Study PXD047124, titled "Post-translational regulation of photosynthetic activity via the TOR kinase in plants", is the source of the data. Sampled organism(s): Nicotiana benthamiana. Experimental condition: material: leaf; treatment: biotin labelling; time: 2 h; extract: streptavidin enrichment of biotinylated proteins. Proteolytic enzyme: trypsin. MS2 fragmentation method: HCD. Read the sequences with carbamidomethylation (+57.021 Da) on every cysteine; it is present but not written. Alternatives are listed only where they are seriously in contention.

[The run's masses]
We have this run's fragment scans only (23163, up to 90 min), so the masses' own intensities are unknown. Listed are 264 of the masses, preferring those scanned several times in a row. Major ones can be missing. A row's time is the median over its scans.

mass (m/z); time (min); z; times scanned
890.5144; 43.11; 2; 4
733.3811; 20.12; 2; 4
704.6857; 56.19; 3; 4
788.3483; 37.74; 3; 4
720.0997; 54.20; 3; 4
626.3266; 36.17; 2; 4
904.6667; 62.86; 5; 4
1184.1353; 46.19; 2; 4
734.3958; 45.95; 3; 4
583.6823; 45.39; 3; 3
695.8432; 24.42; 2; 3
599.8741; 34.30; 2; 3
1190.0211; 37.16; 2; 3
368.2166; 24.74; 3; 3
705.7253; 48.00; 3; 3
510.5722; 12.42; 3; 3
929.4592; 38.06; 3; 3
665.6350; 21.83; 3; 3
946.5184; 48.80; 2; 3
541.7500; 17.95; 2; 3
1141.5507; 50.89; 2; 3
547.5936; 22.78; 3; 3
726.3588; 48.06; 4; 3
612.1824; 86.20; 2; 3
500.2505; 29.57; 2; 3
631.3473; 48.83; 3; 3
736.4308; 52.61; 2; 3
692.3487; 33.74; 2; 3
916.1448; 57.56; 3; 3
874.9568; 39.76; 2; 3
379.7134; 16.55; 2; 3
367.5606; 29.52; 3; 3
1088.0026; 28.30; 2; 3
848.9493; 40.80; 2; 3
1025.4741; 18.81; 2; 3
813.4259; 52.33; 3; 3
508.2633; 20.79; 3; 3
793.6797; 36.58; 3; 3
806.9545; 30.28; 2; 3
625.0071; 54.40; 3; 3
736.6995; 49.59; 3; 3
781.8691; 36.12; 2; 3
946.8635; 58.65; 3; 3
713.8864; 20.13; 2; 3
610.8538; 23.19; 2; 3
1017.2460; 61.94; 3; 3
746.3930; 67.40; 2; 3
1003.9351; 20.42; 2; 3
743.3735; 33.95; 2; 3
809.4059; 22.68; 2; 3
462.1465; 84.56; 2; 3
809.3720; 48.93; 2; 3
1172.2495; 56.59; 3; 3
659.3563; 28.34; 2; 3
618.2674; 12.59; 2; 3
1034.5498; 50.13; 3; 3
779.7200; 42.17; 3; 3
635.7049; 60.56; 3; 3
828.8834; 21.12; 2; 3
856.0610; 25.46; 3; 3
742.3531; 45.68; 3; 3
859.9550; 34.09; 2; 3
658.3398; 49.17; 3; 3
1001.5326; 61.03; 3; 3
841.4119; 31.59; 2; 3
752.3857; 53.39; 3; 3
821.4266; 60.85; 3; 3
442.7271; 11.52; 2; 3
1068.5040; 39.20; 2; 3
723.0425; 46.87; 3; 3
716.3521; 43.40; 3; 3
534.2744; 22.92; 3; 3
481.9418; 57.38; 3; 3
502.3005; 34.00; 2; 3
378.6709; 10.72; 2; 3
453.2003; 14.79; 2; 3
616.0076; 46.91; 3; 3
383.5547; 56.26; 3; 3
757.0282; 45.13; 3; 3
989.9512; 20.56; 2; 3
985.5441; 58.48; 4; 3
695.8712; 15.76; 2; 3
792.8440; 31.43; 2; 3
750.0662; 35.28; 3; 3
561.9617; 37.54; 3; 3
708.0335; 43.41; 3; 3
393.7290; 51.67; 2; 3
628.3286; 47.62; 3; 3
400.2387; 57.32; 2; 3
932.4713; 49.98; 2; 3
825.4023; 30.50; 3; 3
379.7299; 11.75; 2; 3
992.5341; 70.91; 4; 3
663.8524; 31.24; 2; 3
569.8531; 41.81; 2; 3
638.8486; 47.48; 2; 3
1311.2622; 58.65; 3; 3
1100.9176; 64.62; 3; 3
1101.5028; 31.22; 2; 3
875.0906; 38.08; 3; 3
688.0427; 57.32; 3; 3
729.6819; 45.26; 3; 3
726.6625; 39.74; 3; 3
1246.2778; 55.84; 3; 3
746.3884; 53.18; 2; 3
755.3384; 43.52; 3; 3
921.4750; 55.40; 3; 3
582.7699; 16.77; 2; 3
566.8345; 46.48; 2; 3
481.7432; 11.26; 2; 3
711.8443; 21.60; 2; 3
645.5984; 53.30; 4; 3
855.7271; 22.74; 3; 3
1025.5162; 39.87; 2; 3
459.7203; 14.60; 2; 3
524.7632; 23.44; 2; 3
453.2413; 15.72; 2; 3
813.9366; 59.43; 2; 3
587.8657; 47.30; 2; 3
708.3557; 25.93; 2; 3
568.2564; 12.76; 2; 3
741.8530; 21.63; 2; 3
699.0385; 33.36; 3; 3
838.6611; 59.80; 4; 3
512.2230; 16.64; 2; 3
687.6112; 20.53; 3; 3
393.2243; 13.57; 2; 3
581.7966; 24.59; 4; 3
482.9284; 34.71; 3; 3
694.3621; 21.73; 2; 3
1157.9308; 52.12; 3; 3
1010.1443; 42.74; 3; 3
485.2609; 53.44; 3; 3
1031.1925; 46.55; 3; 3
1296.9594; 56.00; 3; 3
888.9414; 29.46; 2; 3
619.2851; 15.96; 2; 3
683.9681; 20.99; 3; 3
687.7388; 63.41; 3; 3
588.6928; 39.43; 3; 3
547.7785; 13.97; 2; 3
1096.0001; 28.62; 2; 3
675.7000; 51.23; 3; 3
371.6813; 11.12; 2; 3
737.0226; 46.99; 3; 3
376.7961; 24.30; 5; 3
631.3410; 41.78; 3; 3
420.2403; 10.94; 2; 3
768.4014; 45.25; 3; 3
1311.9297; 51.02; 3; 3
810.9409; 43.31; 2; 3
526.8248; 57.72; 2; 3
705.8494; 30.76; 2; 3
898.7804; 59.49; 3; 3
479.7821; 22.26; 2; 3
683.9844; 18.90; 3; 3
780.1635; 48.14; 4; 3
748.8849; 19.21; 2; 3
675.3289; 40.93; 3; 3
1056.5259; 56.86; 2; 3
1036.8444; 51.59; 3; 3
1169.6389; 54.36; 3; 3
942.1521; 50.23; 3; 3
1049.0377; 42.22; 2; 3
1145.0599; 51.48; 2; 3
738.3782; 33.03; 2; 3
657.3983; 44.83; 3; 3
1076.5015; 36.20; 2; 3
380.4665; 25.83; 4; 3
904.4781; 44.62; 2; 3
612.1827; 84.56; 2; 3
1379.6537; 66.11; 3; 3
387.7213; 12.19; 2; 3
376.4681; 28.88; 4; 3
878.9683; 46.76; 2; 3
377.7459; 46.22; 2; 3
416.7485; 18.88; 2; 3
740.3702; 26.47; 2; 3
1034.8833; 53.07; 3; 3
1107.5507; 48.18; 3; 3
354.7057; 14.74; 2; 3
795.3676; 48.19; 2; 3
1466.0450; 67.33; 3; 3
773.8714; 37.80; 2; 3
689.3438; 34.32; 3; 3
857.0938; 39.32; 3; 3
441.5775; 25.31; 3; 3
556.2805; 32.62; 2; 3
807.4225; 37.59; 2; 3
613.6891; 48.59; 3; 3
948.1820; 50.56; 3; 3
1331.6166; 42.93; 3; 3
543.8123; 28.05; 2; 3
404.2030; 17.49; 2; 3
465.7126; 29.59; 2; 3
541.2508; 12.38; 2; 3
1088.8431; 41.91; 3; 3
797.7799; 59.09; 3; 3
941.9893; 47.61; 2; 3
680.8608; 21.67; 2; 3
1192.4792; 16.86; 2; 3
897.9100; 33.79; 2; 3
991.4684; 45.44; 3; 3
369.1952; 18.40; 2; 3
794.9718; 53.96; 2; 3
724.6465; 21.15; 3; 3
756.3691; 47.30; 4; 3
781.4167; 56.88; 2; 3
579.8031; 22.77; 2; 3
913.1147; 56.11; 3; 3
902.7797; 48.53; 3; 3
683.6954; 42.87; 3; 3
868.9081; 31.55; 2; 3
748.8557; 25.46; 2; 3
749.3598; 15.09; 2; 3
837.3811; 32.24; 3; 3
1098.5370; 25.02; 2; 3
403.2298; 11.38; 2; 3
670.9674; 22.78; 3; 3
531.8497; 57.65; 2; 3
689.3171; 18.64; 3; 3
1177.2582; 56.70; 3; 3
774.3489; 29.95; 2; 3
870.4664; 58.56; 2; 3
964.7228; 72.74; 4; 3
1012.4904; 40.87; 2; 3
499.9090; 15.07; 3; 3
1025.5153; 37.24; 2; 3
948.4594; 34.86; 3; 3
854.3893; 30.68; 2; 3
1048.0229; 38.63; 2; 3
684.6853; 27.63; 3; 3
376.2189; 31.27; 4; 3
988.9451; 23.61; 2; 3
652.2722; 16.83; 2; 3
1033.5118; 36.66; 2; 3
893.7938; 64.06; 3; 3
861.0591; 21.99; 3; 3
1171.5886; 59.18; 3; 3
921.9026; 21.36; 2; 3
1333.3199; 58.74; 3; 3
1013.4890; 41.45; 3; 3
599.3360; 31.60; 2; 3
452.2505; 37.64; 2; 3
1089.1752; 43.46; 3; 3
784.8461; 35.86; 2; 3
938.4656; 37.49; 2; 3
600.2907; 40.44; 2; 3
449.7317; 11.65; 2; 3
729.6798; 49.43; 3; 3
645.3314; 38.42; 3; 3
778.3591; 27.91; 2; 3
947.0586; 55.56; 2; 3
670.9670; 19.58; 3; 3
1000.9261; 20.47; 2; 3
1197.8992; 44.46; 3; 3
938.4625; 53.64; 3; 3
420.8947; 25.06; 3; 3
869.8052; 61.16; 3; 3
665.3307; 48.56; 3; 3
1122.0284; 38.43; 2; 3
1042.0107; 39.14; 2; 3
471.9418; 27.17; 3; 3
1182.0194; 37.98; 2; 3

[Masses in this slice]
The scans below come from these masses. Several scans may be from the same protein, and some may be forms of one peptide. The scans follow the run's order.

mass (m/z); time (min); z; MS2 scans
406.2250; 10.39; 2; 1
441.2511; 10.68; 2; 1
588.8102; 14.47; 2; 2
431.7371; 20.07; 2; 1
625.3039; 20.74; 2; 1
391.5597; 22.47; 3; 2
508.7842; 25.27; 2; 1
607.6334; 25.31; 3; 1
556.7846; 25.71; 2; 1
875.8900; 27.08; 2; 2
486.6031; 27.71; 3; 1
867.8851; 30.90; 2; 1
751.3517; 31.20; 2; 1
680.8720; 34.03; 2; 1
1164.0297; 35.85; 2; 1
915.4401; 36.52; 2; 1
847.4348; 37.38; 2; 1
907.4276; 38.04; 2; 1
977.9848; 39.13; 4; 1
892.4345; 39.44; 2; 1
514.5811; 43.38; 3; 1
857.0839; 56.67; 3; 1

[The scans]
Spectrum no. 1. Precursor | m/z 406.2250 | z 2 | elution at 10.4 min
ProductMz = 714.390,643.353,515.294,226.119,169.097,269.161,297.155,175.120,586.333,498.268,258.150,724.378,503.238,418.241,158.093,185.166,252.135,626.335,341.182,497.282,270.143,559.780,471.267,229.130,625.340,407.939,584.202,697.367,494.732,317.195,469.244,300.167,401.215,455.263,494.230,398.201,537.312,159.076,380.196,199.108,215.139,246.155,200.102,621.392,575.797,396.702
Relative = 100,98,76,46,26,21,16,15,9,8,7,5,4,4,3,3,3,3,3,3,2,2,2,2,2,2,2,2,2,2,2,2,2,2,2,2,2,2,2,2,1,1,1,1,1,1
Putative peptide: PAGAPTAAR
Reliability: high, 99%
Peaks accounted for: 158.09 is y1-NH3+, 169.10 is b2+, 175.12 is y1+, 199.11 is PT internal, 200.10 is AGA internal, 226.12 is b3+, 229.13 is y2-NH3+, 246.16 is y2+, 252.14 is APT-H2O internal, 258.15 is y5++, 269.16 is a4+, 270.14 is APT internal, 297.16 is b4+, 300.17 is y3-NH3+, 317.20 is y3+, 341.18 is APTA internal, 401.22 is y4-NH3+, 418.24 is y4+, 497.28 is y5-H2O+, 498.27 is y5-NH3+, 515.29 is y5+, 586.33 is y6+, 625.34 is y7-H2O+, 643.35 is y7+, 697.37 is y8-NH3+, 714.39 is y8+

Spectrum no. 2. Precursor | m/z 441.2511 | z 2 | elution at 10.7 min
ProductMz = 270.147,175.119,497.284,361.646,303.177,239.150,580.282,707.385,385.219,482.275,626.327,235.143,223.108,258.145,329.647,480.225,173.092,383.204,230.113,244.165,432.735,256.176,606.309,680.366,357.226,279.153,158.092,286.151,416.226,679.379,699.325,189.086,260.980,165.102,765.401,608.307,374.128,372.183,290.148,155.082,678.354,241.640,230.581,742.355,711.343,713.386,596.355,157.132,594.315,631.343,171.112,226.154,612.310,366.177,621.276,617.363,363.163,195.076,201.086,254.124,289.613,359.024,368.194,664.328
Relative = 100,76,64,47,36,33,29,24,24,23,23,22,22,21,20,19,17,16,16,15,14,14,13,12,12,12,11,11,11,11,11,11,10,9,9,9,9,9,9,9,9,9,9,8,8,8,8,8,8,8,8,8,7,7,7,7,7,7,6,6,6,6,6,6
Putative peptide: VREPPQR
Reliability: high, 99%
Peaks accounted for: 158.09 is y1-NH3+, 175.12 is y1+, 239.15 is b2-NH3+, 241.64 is b4++, 256.18 is b2+, 286.15 is y2-NH3+, 303.18 is y2+, 357.23 is a3+, 368.19 is b3-NH3+, 383.20 is y3-NH3+, 385.22 is b3+, 432.74 is p-NH3++, 482.28 is b4+, 497.28 is y4+, 608.31 is y5-H2O+, 626.33 is y5+, 707.39 is b6+, 765.40 is y6-NH3+

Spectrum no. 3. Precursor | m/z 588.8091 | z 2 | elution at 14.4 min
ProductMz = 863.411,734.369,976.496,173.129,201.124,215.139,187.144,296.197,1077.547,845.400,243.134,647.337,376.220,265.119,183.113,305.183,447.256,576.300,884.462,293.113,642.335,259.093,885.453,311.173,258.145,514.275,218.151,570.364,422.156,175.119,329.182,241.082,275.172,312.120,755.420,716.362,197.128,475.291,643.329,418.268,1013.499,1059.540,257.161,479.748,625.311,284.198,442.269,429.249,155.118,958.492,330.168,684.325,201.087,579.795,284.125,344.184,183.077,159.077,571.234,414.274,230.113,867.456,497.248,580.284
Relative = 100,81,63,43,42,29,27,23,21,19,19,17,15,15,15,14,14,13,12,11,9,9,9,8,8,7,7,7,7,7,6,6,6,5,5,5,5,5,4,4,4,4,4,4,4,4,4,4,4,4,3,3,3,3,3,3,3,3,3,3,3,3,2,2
Putative peptide: unknown

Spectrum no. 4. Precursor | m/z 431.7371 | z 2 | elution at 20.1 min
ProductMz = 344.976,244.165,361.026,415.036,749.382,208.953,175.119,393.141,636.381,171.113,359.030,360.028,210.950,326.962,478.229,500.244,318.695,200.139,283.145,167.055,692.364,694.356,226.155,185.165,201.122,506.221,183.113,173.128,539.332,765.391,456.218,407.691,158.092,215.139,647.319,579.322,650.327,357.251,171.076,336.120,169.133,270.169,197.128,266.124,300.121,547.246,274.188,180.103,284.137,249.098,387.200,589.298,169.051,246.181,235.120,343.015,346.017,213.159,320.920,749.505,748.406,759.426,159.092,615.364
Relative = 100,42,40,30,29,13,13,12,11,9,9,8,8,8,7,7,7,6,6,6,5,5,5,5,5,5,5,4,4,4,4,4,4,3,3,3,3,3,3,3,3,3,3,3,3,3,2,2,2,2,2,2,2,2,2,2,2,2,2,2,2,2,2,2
Putative peptide: IGGYDIPK
Reliability: fairly high, 95%
Peaks accounted for: 171.11 is b2+, 200.14 is a3+, 226.16 is y2-H2O+, 244.17 is y2+, 357.25 is y3+, 478.23 is a5+, 506.22 is b5+, 692.36 is y6+, 749.38 is y7+

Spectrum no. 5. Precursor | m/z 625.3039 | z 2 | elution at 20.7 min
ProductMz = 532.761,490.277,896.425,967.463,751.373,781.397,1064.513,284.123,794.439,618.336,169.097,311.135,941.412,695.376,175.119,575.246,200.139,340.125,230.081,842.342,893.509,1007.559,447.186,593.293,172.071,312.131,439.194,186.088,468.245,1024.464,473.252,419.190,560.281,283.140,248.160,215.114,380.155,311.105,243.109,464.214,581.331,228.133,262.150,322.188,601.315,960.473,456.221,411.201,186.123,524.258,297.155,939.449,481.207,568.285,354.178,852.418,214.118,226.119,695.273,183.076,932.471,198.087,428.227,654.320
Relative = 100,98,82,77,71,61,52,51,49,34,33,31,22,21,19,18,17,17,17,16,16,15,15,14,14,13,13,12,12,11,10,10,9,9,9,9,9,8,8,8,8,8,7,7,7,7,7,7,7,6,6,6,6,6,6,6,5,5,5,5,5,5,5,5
Putative peptide: GGAPADYQPAFR
Reliability: high, 99%
Peaks accounted for: 169.10 is AP internal, 175.12 is y1+, 186.09 is b3+, 226.12 is QP internal, 283.14 is b4+, 284.12 is PAD internal, 297.16 is QPA internal, 322.19 is y2+, 354.18 is b5+, 447.19 is PADY internal, 473.25 is y4-NH3+, 490.28 is y4+, 532.76 is y9++, 568.29 is y10++, 575.25 is PADYQ internal, 601.32 is y5-NH3+, 618.34 is y5+, 781.40 is y6+, 896.43 is y7+, 967.46 is y8+, 1064.51 is y9+
Another precursor seems to contribute: YM[Oxidation]VFACSDSR [z=2] - 262.15 is y2+, 311.11 is b2+, 464.21 is y4+, 695.27 is y6+, 842.34 is y7+, 941.41 is y8+

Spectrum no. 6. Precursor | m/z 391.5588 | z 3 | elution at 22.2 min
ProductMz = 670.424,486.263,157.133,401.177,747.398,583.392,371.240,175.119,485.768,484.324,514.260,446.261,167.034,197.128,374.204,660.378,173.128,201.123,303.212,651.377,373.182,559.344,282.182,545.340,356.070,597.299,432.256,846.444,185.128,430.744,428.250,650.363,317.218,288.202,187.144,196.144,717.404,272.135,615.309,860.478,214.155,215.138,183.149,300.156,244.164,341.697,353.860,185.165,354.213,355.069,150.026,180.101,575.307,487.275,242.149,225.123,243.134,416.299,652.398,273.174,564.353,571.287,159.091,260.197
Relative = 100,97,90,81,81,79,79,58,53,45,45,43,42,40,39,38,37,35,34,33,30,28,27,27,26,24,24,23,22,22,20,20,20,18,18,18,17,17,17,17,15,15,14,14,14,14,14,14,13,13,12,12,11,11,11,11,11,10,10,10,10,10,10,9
Putative peptide: ALQLSDLEKR
Reliability: high, 99%
Peaks accounted for: 157.13 is a2+, 175.12 is y1+, 185.13 is b2+, 273.17 is y4++, 303.21 is y2+, 374.20 is y6++, 430.74 is y7++, 432.26 is y3+, 485.77 is y8-H2O++, 486.26 is y8-NH3++, 545.34 is y4+, 747.40 is y6+, 860.48 is y7+

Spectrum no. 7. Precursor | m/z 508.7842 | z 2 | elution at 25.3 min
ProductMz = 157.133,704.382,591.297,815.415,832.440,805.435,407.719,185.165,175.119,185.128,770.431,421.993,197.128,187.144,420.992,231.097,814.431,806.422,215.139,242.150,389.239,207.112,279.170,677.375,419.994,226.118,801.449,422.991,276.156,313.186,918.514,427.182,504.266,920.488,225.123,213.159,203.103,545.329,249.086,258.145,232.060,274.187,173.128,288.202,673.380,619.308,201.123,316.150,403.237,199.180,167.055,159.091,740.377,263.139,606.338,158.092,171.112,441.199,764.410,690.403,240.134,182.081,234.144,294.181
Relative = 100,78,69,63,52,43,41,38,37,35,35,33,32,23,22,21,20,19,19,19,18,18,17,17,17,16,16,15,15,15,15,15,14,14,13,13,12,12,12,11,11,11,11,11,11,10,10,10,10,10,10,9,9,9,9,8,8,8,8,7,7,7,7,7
Against scan 6, the neutral mass is about 156.10 Da lighter. Shared peaks include that scan's b2+. Shifted by that mass: scan 6's y3+ to 276.16 (y2+ here), y4+ to 389.24 (y3+ here), y6+ to 591.30 (y5+ here), y7+ to 704.38 (y6+ here).
Putative peptide: ALQLSDLEK
Reliability: high, 99%
Peaks accounted for: 157.13 is a2+, 173.13 is LS-CO internal, 185.13 is b2+, 201.12 is LS internal, 242.15 is LQ internal, 258.15 is y2-H2O+, 276.16 is y2+, 313.19 is b3+, 316.15 is LSD internal, 389.24 is y3+, 407.72 is y7-H2O++, 504.27 is y4+, 591.30 is y5+, 704.38 is y6+, 814.43 is y7-H2O+, 815.42 is y7-NH3+, 832.44 is y7+

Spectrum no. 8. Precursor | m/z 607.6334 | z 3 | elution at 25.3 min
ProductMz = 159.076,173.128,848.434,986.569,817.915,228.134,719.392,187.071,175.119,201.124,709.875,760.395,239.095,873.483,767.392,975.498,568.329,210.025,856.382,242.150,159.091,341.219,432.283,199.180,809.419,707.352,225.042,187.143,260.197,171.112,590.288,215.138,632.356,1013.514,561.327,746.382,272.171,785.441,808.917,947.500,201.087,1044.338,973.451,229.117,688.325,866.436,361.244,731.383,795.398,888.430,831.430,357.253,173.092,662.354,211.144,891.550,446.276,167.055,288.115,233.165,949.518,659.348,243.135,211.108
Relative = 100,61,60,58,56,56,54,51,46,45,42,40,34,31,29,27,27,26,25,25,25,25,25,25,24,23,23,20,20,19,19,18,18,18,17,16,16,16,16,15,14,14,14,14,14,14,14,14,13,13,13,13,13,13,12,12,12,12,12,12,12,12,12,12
Putative peptide: DATDDKVT[Formyl]VESAEATLK
Reliability: medium, 80%
Other possibilities: none of these (very low, 20%)
Peaks accounted for: 159.08 is a2+, 187.07 is b2+, 260.20 is y2+, 288.12 is b3+, 361.24 is y3+, 432.28 is y4+, 561.33 is y5+, 632.36 is y6+, 709.88 is y13++, 719.39 is y7+, 767.39 is y14++, 808.92 is y15-H2O++, 809.42 is y15-H2O++ isotope, 817.92 is y15++, 848.43 is y8+, 856.38 is b8-H2O+, 947.50 is y9+, 973.45 is b9+

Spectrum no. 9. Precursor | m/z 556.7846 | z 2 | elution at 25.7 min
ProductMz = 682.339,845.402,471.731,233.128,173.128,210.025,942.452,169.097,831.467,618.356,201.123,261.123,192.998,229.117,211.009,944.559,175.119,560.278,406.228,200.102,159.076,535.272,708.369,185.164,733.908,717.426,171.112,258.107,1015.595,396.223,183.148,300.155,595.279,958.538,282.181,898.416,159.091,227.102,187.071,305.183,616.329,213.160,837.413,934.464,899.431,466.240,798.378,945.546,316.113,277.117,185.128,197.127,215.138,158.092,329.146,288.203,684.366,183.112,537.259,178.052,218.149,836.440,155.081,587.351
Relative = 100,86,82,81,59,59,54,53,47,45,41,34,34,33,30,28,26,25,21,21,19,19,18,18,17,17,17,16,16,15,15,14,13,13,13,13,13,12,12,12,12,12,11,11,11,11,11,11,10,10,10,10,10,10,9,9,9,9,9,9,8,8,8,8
Putative peptide: GIPYFETSAK
Reliability: high, 99%
Peaks accounted for: 171.11 is b2+, 201.12 is y2-NH3+, 218.15 is y2+, 305.18 is y3+, 406.23 is y4+, 471.73 is y8++, 535.27 is y5+, 682.34 is y6+, 845.40 is y7+, 942.45 is y8+

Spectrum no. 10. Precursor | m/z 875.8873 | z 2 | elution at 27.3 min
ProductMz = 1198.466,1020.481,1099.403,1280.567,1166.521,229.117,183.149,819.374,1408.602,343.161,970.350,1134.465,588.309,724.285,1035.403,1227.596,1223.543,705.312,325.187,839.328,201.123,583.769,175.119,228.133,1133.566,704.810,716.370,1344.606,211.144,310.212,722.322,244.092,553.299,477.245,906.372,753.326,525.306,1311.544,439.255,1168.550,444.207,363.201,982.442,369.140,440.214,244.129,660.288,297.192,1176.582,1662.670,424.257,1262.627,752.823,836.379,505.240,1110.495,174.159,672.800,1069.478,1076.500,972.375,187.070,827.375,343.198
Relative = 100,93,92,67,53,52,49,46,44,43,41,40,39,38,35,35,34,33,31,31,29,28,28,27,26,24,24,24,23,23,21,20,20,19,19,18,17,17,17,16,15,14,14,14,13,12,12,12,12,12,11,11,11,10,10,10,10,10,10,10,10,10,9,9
Putative peptide: VENPIVEMDGDEM[Oxidation]TR
Reliability: high, 99%
Peaks accounted for: 175.12 is y1+, 201.12 is a2+, 229.12 is b2+, 310.21 is PIV internal, 325.19 is NPI internal, 343.16 is b3+, 424.26 is NPIV internal, 439.26 is PIVE internal, 440.21 is b4+, 525.31 is a5+, 553.30 is b5+, 704.81 is y12++, 705.31 is y12++ isotope, 724.29 is y6+, 752.82 is y13-H2O++, 753.33 is y13-NH3++, 839.33 is y7+, 970.35 is y8+, 1035.40 is y9-CH4SO+, 1099.40 is y9+, 1134.47 is y10-CH4SO+, 1198.47 is y10+, 1311.54 is y11+, 1344.61 is y12-CH4SO+, 1408.60 is y12+

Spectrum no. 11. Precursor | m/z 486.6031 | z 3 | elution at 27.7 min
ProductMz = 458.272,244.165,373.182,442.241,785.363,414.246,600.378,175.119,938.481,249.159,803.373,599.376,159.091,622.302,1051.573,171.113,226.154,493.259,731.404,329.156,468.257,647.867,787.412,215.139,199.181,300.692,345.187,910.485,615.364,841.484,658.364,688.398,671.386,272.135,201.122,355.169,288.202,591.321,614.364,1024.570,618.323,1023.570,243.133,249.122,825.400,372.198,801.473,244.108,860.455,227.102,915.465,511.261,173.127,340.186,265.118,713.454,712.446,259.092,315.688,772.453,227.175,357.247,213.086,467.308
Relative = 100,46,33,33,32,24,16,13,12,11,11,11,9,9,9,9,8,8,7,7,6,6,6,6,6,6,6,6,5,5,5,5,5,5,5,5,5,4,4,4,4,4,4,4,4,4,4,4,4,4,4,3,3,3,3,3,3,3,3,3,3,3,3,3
Putative peptide: YLRPQEAGWIPK
Reliability: high, 99%
Peaks accounted for: 159.09 is imm(W), 226.15 is y2-H2O+, 244.17 is y2+, 249.16 is a2+, 357.25 is y3+, 591.32 is y10++, 647.87 is y11++, 658.36 is b5+, 671.39 is y6+, 787.41 is b6+, 910.49 is y8-H2O+, 915.47 is b8+

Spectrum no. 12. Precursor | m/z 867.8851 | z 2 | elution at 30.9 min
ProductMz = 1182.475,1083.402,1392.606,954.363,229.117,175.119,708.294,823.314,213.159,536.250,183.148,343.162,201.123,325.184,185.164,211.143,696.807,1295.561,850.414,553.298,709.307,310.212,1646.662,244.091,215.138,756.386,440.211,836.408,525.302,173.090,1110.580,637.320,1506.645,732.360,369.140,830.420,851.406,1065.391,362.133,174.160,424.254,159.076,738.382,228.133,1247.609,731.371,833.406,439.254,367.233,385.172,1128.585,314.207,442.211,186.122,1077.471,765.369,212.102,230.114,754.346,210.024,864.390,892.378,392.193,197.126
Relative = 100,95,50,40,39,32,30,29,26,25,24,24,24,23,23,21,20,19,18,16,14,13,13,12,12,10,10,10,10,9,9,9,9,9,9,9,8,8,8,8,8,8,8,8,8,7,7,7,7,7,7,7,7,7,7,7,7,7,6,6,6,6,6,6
Compared with scan 10, the neutral mass is about 16.00 Da lighter. Shared peaks include that scan's b2+, b3+, b4+, b5+ and y1+. Shifted by that mass: that scan's y6+ to 708.29, y7+ to 823.31, y8+ to 954.36, y9+ to 1083.40, y10+ to 1182.48.
Putative peptide: VENPIVEMDGDEMTR
Reliability: high, 99%
Peaks accounted for: 175.12 is y1+, 183.15 is PI-CO internal, 185.16 is IV-CO internal, 201.12 is a2+, 211.14 is PI internal, 212.10 is NP internal, 213.16 is IV internal, 229.12 is b2+, 244.09 is EN internal, 310.21 is PIV internal, 325.18 is NPI internal, 343.16 is b3+, 424.25 is NPIV internal, 439.25 is PIVE internal, 440.21 is b4+, 525.30 is a5+, 536.25 is y4+, 553.30 is b5+, 696.81 is y12++, 708.29 is y6+, 823.31 is y7+, 954.36 is y8+, 1065.39 is y9-H2O+, 1083.40 is y9+, 1182.48 is y10+, 1295.56 is y11+, 1392.61 is y12+, 1506.65 is y13+

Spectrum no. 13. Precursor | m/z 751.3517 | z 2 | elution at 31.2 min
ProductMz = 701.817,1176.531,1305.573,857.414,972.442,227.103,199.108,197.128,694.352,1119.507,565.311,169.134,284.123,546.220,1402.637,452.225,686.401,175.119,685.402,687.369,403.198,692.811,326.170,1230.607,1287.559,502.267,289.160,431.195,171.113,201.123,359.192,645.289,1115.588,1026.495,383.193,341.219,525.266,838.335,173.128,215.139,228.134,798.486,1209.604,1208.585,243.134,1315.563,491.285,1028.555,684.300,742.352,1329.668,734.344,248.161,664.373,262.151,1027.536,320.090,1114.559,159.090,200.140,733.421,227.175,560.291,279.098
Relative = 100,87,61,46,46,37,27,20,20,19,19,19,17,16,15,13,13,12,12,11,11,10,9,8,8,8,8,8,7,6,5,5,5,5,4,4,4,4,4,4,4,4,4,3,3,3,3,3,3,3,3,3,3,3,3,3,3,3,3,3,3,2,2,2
Putative peptide: VPEGFDYELYNR
Reliability: high, 99%
Peaks accounted for: 169.13 is a2+, 175.12 is y1+, 197.13 is b2+, 199.11 is PE-CO internal, 215.14 is EL-CO internal, 227.10 is PE internal, 243.13 is EL internal, 279.10 is DY internal, 284.12 is PEG internal, 289.16 is y2+, 326.17 is b3+, 383.19 is b4+, 431.20 is PEGF internal, 452.23 is y3+, 546.22 is PEGFD internal, 565.31 is y4+, 645.29 is b6+, 692.81 is y11-H2O++, 694.35 is y5+, 701.82 is y11++, 742.35 is p-H2O++, 857.41 is y6+, 972.44 is y7+, 1119.51 is y8+, 1176.53 is y9+, 1287.56 is y10-H2O+, 1305.57 is y10+, 1402.64 is y11+

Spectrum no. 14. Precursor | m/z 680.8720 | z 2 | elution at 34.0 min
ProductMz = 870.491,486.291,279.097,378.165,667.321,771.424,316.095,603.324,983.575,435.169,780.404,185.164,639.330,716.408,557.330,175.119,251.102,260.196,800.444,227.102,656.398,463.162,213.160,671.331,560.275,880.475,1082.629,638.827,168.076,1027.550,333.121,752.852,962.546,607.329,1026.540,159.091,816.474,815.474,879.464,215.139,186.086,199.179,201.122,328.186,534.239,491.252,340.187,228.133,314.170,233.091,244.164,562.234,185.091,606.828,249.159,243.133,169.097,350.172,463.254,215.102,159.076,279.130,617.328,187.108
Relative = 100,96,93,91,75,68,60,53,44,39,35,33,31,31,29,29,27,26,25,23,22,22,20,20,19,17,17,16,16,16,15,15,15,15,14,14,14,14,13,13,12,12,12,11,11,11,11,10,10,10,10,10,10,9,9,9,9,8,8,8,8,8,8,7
Putative peptide: YDVIVDVAPEIK
Reliability: high, 99%
Peaks accounted for: 169.10 is AP internal, 185.16 is VI-CO internal, 187.11 is DV-CO internal, 213.16 is VI internal, 215.10 is DV internal, 215.14 is EI-CO internal, 227.10 is PE internal, 243.13 is EI internal, 251.10 is a2+, 260.20 is y2+, 279.10 is b2+, 314.17 is VDV internal, 328.19 is DVI internal, 340.19 is PEI internal, 350.17 is a3+, 378.17 is b3+, 463.25 is a4+, 486.29 is y4+, 491.25 is b4+, 557.33 is y5+, 656.40 is y6+, 771.42 is y7+, 870.49 is y8+, 983.58 is y9+
Another precursor seems to contribute: QGM[Oxidation]FVIPFM[Oxidation]TR [z=2] - 175.12 is y1+, 186.09 is b2+, 333.12 is b3+, 667.32 is y5+, 780.40 is y6+, 1026.54 is y8+

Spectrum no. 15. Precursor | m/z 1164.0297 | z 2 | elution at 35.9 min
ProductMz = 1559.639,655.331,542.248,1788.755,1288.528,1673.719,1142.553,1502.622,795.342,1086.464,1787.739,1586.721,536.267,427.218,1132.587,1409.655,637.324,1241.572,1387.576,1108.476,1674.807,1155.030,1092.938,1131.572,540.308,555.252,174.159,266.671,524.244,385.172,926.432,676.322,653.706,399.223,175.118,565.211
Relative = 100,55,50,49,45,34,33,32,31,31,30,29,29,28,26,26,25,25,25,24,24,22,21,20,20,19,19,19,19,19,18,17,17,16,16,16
Putative peptide: LPDTLDIGDVSDSGFSGDSSSQK
Reliability: fairly high, 90%
Peaks accounted for: 399.22 is a4+, 427.22 is b4+, 536.27 is y5+, 540.31 is b5+, 542.25 is PDTLD internal, 637.32 is b6-H2O+, 655.33 is b6+, 795.34 is y8+, 1086.46 is y11+, 1155.03 is p-H2O++, 1241.57 is b12+, 1288.53 is y13+, 1387.58 is y14+, 1502.62 is y15+, 1559.64 is y16+, 1787.74 is y18+, 1788.76 is y18+ isotope

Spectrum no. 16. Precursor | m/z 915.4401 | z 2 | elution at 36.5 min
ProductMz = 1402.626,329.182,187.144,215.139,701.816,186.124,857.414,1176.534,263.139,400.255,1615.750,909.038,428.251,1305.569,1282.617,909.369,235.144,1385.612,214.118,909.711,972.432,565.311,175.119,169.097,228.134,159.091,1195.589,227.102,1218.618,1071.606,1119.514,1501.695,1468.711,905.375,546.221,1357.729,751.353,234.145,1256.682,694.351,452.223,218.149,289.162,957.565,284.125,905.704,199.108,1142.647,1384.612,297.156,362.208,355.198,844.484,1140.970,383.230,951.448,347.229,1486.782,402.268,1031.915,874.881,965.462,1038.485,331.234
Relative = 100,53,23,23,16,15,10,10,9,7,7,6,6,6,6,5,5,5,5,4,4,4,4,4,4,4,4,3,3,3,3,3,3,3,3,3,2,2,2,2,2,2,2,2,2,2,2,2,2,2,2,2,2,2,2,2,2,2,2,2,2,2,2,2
Against scan 13, the neutral mass is about 328.18 Da heavier. The peaks in common include scan 13's y5+, y6+, y7+, y8+, y9+, y10+, y11+ and y11++.
Putative peptide: TINVPEGFDYELYNR
Reliability: high, 99%
Peaks accounted for: 175.12 is y1+, 186.12 is NV-CO internal, 187.14 is a2+, 199.11 is PE-CO internal, 214.12 is NV internal, 215.14 is b2+, 227.10 is PE internal, 228.13 is IN internal, 284.13 is PEG internal, 289.16 is y2+, 329.18 is b3+, 400.26 is a4+, 428.25 is b4+, 452.22 is y3+, 546.22 is PEGFD internal, 565.31 is y4+, 694.35 is y5+, 701.82 is y11++, 751.35 is y12++, 857.41 is y6+, 972.43 is y7+, 1119.51 is y8+, 1176.53 is y9+, 1305.57 is y10+, 1384.61 is y11-H2O+, 1385.61 is y11-NH3+, 1402.63 is y11+, 1501.70 is y12+, 1615.75 is y13+

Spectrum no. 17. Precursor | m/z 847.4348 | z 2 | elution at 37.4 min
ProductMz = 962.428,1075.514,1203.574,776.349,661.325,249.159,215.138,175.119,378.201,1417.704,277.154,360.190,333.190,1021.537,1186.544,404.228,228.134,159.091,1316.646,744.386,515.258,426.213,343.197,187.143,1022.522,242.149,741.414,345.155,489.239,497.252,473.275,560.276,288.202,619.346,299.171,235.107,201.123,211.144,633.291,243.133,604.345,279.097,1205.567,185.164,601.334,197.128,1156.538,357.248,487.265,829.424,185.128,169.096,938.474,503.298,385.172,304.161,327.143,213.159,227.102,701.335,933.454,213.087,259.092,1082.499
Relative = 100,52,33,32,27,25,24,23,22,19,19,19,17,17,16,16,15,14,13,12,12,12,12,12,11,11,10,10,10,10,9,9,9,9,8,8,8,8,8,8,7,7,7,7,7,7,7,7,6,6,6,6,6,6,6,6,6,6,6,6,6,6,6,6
Putative peptide: LYTLQIWDTAGQER
Reliability: high, 99%
Peaks accounted for: 159.09 is imm(W), 175.12 is y1+, 187.14 is TL-CO internal, 197.13 is TL-H2O internal, 215.14 is TL internal, 242.15 is LQ internal, 249.16 is a2+, 277.15 is b2+, 304.16 is y2+, 343.20 is TLQ internal, 360.19 is b3-H2O+, 378.20 is b3+, 473.28 is b4-H2O+, 489.24 is y4+, 560.28 is y5+, 601.33 is b5-H2O+, 619.35 is b5+, 661.33 is y6+, 776.35 is y7+, 962.43 is y8+, 1075.51 is y9+, 1186.54 is y10-NH3+, 1203.57 is y10+, 1316.65 is y11+, 1417.70 is y12+

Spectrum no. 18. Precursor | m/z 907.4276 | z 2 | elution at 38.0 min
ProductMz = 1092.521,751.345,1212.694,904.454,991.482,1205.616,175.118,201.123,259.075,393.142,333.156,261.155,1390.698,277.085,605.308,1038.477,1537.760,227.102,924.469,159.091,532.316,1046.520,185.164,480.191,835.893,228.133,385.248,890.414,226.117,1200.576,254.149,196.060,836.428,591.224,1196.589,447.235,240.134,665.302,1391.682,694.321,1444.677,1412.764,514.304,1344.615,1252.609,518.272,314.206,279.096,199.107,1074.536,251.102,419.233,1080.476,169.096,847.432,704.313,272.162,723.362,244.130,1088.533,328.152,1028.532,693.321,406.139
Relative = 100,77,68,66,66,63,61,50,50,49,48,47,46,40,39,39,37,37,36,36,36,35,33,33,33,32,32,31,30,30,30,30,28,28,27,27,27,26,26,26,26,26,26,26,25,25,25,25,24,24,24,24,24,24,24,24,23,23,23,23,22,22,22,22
Putative peptide: EM[Oxidation]FGQLTSGLESAWNK
Reliability: high, 99%
Peaks accounted for: 159.09 is imm(W), 244.13 is y2-NH3+, 259.08 is b2-H2O+, 261.16 is y2+, 277.09 is b2+, 333.16 is FGQ internal, 406.14 is b3-H2O+, 447.24 is y3+, 480.19 is M[Oxidation]FGQ internal, 518.27 is y4+, 591.22 is b5-H2O+, 605.31 is y5+, 704.31 is b6-H2O+, 847.43 is y7+, 904.45 is y8+, 991.48 is y9+, 1092.52 is y10+, 1205.62 is y11+, 1390.70 is y13+, 1537.76 is y14+

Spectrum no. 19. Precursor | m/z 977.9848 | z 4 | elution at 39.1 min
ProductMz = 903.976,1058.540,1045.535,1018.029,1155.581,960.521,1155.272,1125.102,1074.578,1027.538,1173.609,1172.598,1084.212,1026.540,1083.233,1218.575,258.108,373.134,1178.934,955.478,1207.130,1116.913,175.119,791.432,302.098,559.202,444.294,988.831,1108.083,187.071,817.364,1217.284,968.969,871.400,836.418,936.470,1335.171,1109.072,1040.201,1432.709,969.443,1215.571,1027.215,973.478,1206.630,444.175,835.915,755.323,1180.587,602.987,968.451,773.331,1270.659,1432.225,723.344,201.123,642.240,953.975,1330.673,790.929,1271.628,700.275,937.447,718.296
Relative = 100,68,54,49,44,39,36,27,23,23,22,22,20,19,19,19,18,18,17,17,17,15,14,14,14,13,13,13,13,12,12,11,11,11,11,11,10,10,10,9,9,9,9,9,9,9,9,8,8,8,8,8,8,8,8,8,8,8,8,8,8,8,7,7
Putative peptide: no confident match

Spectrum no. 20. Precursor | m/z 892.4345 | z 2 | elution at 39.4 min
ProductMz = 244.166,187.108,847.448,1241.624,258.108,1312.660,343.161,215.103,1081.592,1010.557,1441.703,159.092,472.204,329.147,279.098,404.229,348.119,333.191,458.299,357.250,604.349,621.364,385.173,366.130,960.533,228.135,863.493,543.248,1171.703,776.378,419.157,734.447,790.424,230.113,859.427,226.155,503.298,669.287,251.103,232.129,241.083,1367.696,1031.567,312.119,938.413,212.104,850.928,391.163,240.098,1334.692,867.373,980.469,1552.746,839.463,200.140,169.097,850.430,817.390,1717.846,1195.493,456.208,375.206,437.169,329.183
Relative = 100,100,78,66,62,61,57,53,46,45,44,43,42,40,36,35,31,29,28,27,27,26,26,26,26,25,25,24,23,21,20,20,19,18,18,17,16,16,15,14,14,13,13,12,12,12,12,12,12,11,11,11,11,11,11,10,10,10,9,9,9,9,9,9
Putative peptide: DVQEACAFELYTLPK
Reliability: high, 99%
Peaks accounted for: 187.11 is a2+, 200.14 is VQ-CO internal, 215.10 is b2+, 226.16 is y2-H2O+, 228.14 is VQ internal, 230.11 is QE-CO internal, 240.10 is QE-H2O internal, 244.17 is y2+, 258.11 is QE internal, 329.15 is QEA internal, 343.16 is b3+, 357.25 is y3+, 458.30 is y4+, 472.20 is b4+, 621.36 is y5+, 734.45 is y6+, 776.38 is y13-H2O++, 863.49 is y7+, 1010.56 is y8+, 1081.59 is y9+, 1241.62 is y10+, 1312.66 is y11+, 1441.70 is y12+, 1552.75 is y13-NH3+

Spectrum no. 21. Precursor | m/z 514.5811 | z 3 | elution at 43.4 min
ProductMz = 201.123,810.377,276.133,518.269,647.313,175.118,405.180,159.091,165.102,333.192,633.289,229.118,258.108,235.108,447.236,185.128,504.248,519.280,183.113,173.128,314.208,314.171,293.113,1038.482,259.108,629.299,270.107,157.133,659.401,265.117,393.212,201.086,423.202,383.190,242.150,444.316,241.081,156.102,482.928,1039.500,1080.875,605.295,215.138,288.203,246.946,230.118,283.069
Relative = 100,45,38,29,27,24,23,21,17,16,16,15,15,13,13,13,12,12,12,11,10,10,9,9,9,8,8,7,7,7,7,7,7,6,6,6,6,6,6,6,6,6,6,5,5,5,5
Putative peptide: DIFQEVYEANWK
Reliability: high, 99%
Peaks accounted for: 159.09 is imm(W), 201.09 is EA internal, 201.12 is a2+, 229.12 is b2+, 258.11 is QE internal, 265.12 is YE-CO internal, 276.13 is FQ internal, 293.11 is YE internal, 333.19 is y2+, 447.24 is y3+, 504.25 is b4+, 518.27 is y4+, 605.30 is a5+, 629.30 is y5-H2O+, 633.29 is b5+, 647.31 is y5+, 810.38 is y6+, 1038.48 is y8+

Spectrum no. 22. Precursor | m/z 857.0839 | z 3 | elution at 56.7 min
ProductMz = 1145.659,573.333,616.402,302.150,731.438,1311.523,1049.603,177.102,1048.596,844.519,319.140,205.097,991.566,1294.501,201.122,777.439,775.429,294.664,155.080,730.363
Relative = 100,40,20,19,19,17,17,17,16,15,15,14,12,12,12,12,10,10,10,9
Putative peptide: GFNFDTEDGDNVLPGFLDSIVGIK
Reliability: fairly high, 90%
Peaks accounted for: 155.08 is PG internal, 177.10 is a2+, 201.12 is SI internal, 205.10 is b2+, 302.15 is PGF internal, 319.14 is b3+, 573.33 is y11++, 616.40 is y6+, 731.44 is y7+, 844.52 is y8+, 991.57 is y9+, 1048.60 is y10+, 1049.60 is y10+ isotope, 1145.66 is y11+, 1294.50 is b12-NH3+, 1311.52 is b12+

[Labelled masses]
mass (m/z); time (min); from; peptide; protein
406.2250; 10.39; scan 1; PAGAPTAAR; 40S ribosomal protein S26 (A0A1U7YDC6)
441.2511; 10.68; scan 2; VREPPQR; 40S ribosomal protein S26 (A0A1U7YDC6)
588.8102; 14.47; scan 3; unlabelled; -
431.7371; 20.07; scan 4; IGGYDIPK; Cytochrome P450 98A2-like (A0A1U7VA94)
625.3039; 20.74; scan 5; GGAPADYQPAFR; 40S ribosomal protein S10-1-like (A0A1U7VY92)
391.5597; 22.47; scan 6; ALQLSDLEKR; Uncharacterized protein LOC104245106 (A0A1U7Y4C8)
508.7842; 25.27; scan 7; ALQLSDLEK; Uncharacterized protein LOC104245106 (A0A1U7Y4C8)
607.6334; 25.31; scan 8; DATDDKVT[Formyl]VESAEATLK (uncertain); a variant or close relative of Isocitrate dehydrogenase [NADP] (P50218), if the peptide is right
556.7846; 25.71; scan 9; GIPYFETSAK; Ras-related protein Rab7 isoform X1 (A0A1U7VQG6)
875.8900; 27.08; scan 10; VENPIVEMDGDEM[Oxidation]TR; Isocitrate dehydrogenase [NADP] (P50218)
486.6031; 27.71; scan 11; YLRPQEAGWIPK; Calnexin homolog 1-like (A0A1U7Y0A6)
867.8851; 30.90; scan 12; VENPIVEMDGDEMTR; Isocitrate dehydrogenase [NADP] (P50218)
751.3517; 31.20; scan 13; VPEGFDYELYNR; UDP-arabinopyranose mutase (A0A1U7XZ24)
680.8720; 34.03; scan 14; YDVIVDVAPEIK; peptidylprolyl isomerase (A0A1S3X5W6)
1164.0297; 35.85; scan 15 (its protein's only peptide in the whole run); LPDTLDIGDVSDSGFSGDSSSQK; Polyadenylate-binding protein-interacting protein 6-like (A0A1U7YXA4) (rests on one peptide)
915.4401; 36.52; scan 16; TINVPEGFDYELYNR; a variant or close relative of UDP-arabinopyranose mutase (A0A1U7XZ24)
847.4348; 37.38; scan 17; LYTLQIWDTAGQER; Ras-related protein Rab7 isoform X1 (A0A1U7VQG6)
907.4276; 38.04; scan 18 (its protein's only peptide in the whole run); EM[Oxidation]FGQLTSGLESAWNK; signal-recognition-particle GTPase (A0A1U7VUD2) (rests on one peptide)
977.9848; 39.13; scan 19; unlabelled; -
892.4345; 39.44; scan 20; DVQEACAFELYTLPK; 40S ribosomal protein S26 (A0A1U7YDC6)
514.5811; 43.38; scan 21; DIFQEVYEANWK; Isocitrate dehydrogenase [NADP] (P50218)
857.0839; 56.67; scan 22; GFNFDTEDGDNVLPGFLDSIVGIK; peptidylprolyl isomerase (A0A1S3X5W6)

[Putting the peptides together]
- Scans 1, 2 and 20: 3 peptides of 40S ribosomal protein S26 (LOC104243709, A0A1U7YDC6, Nicotiana sylvestris). These scans cover residues 52-66, 94-100 and 117-125 of its 126 residues.
- Scans 6 and 7: 2 peptides of Uncharacterized protein LOC104245106 (LOC104245106, A0A1U7Y4C8, Nicotiana sylvestris). These scans cover residues 239-248 of its 283 residues.
- Scans 9 and 17: 2 peptides of Ras-related protein Rab7 isoform X1 (LOC104215903, A0A1U7VQG6, Nicotiana sylvestris). These scans cover residues 56-69 and 150-159 of its 205 residues.
- Scans 10, 12 and 21: 2 peptides of Isocitrate dehydrogenase [NADP] (P50218, Nicotiana tabacum). These scans cover residues 8-22 and 227-238 of its 415 residues. Scan 8 may belong here too.
- Scans 13 and 16: 2 peptides of UDP-arabinopyranose mutase (LOC104238946, A0A1U7XZ24, Nicotiana sylvestris) or of its close relatives.
- Scans 14 and 22: 2 peptides of peptidylprolyl isomerase (LOC107761526, A0A1S3X5W6, Nicotiana tabacum). These scans cover residues 202-213 and 293-316 of its 549 residues.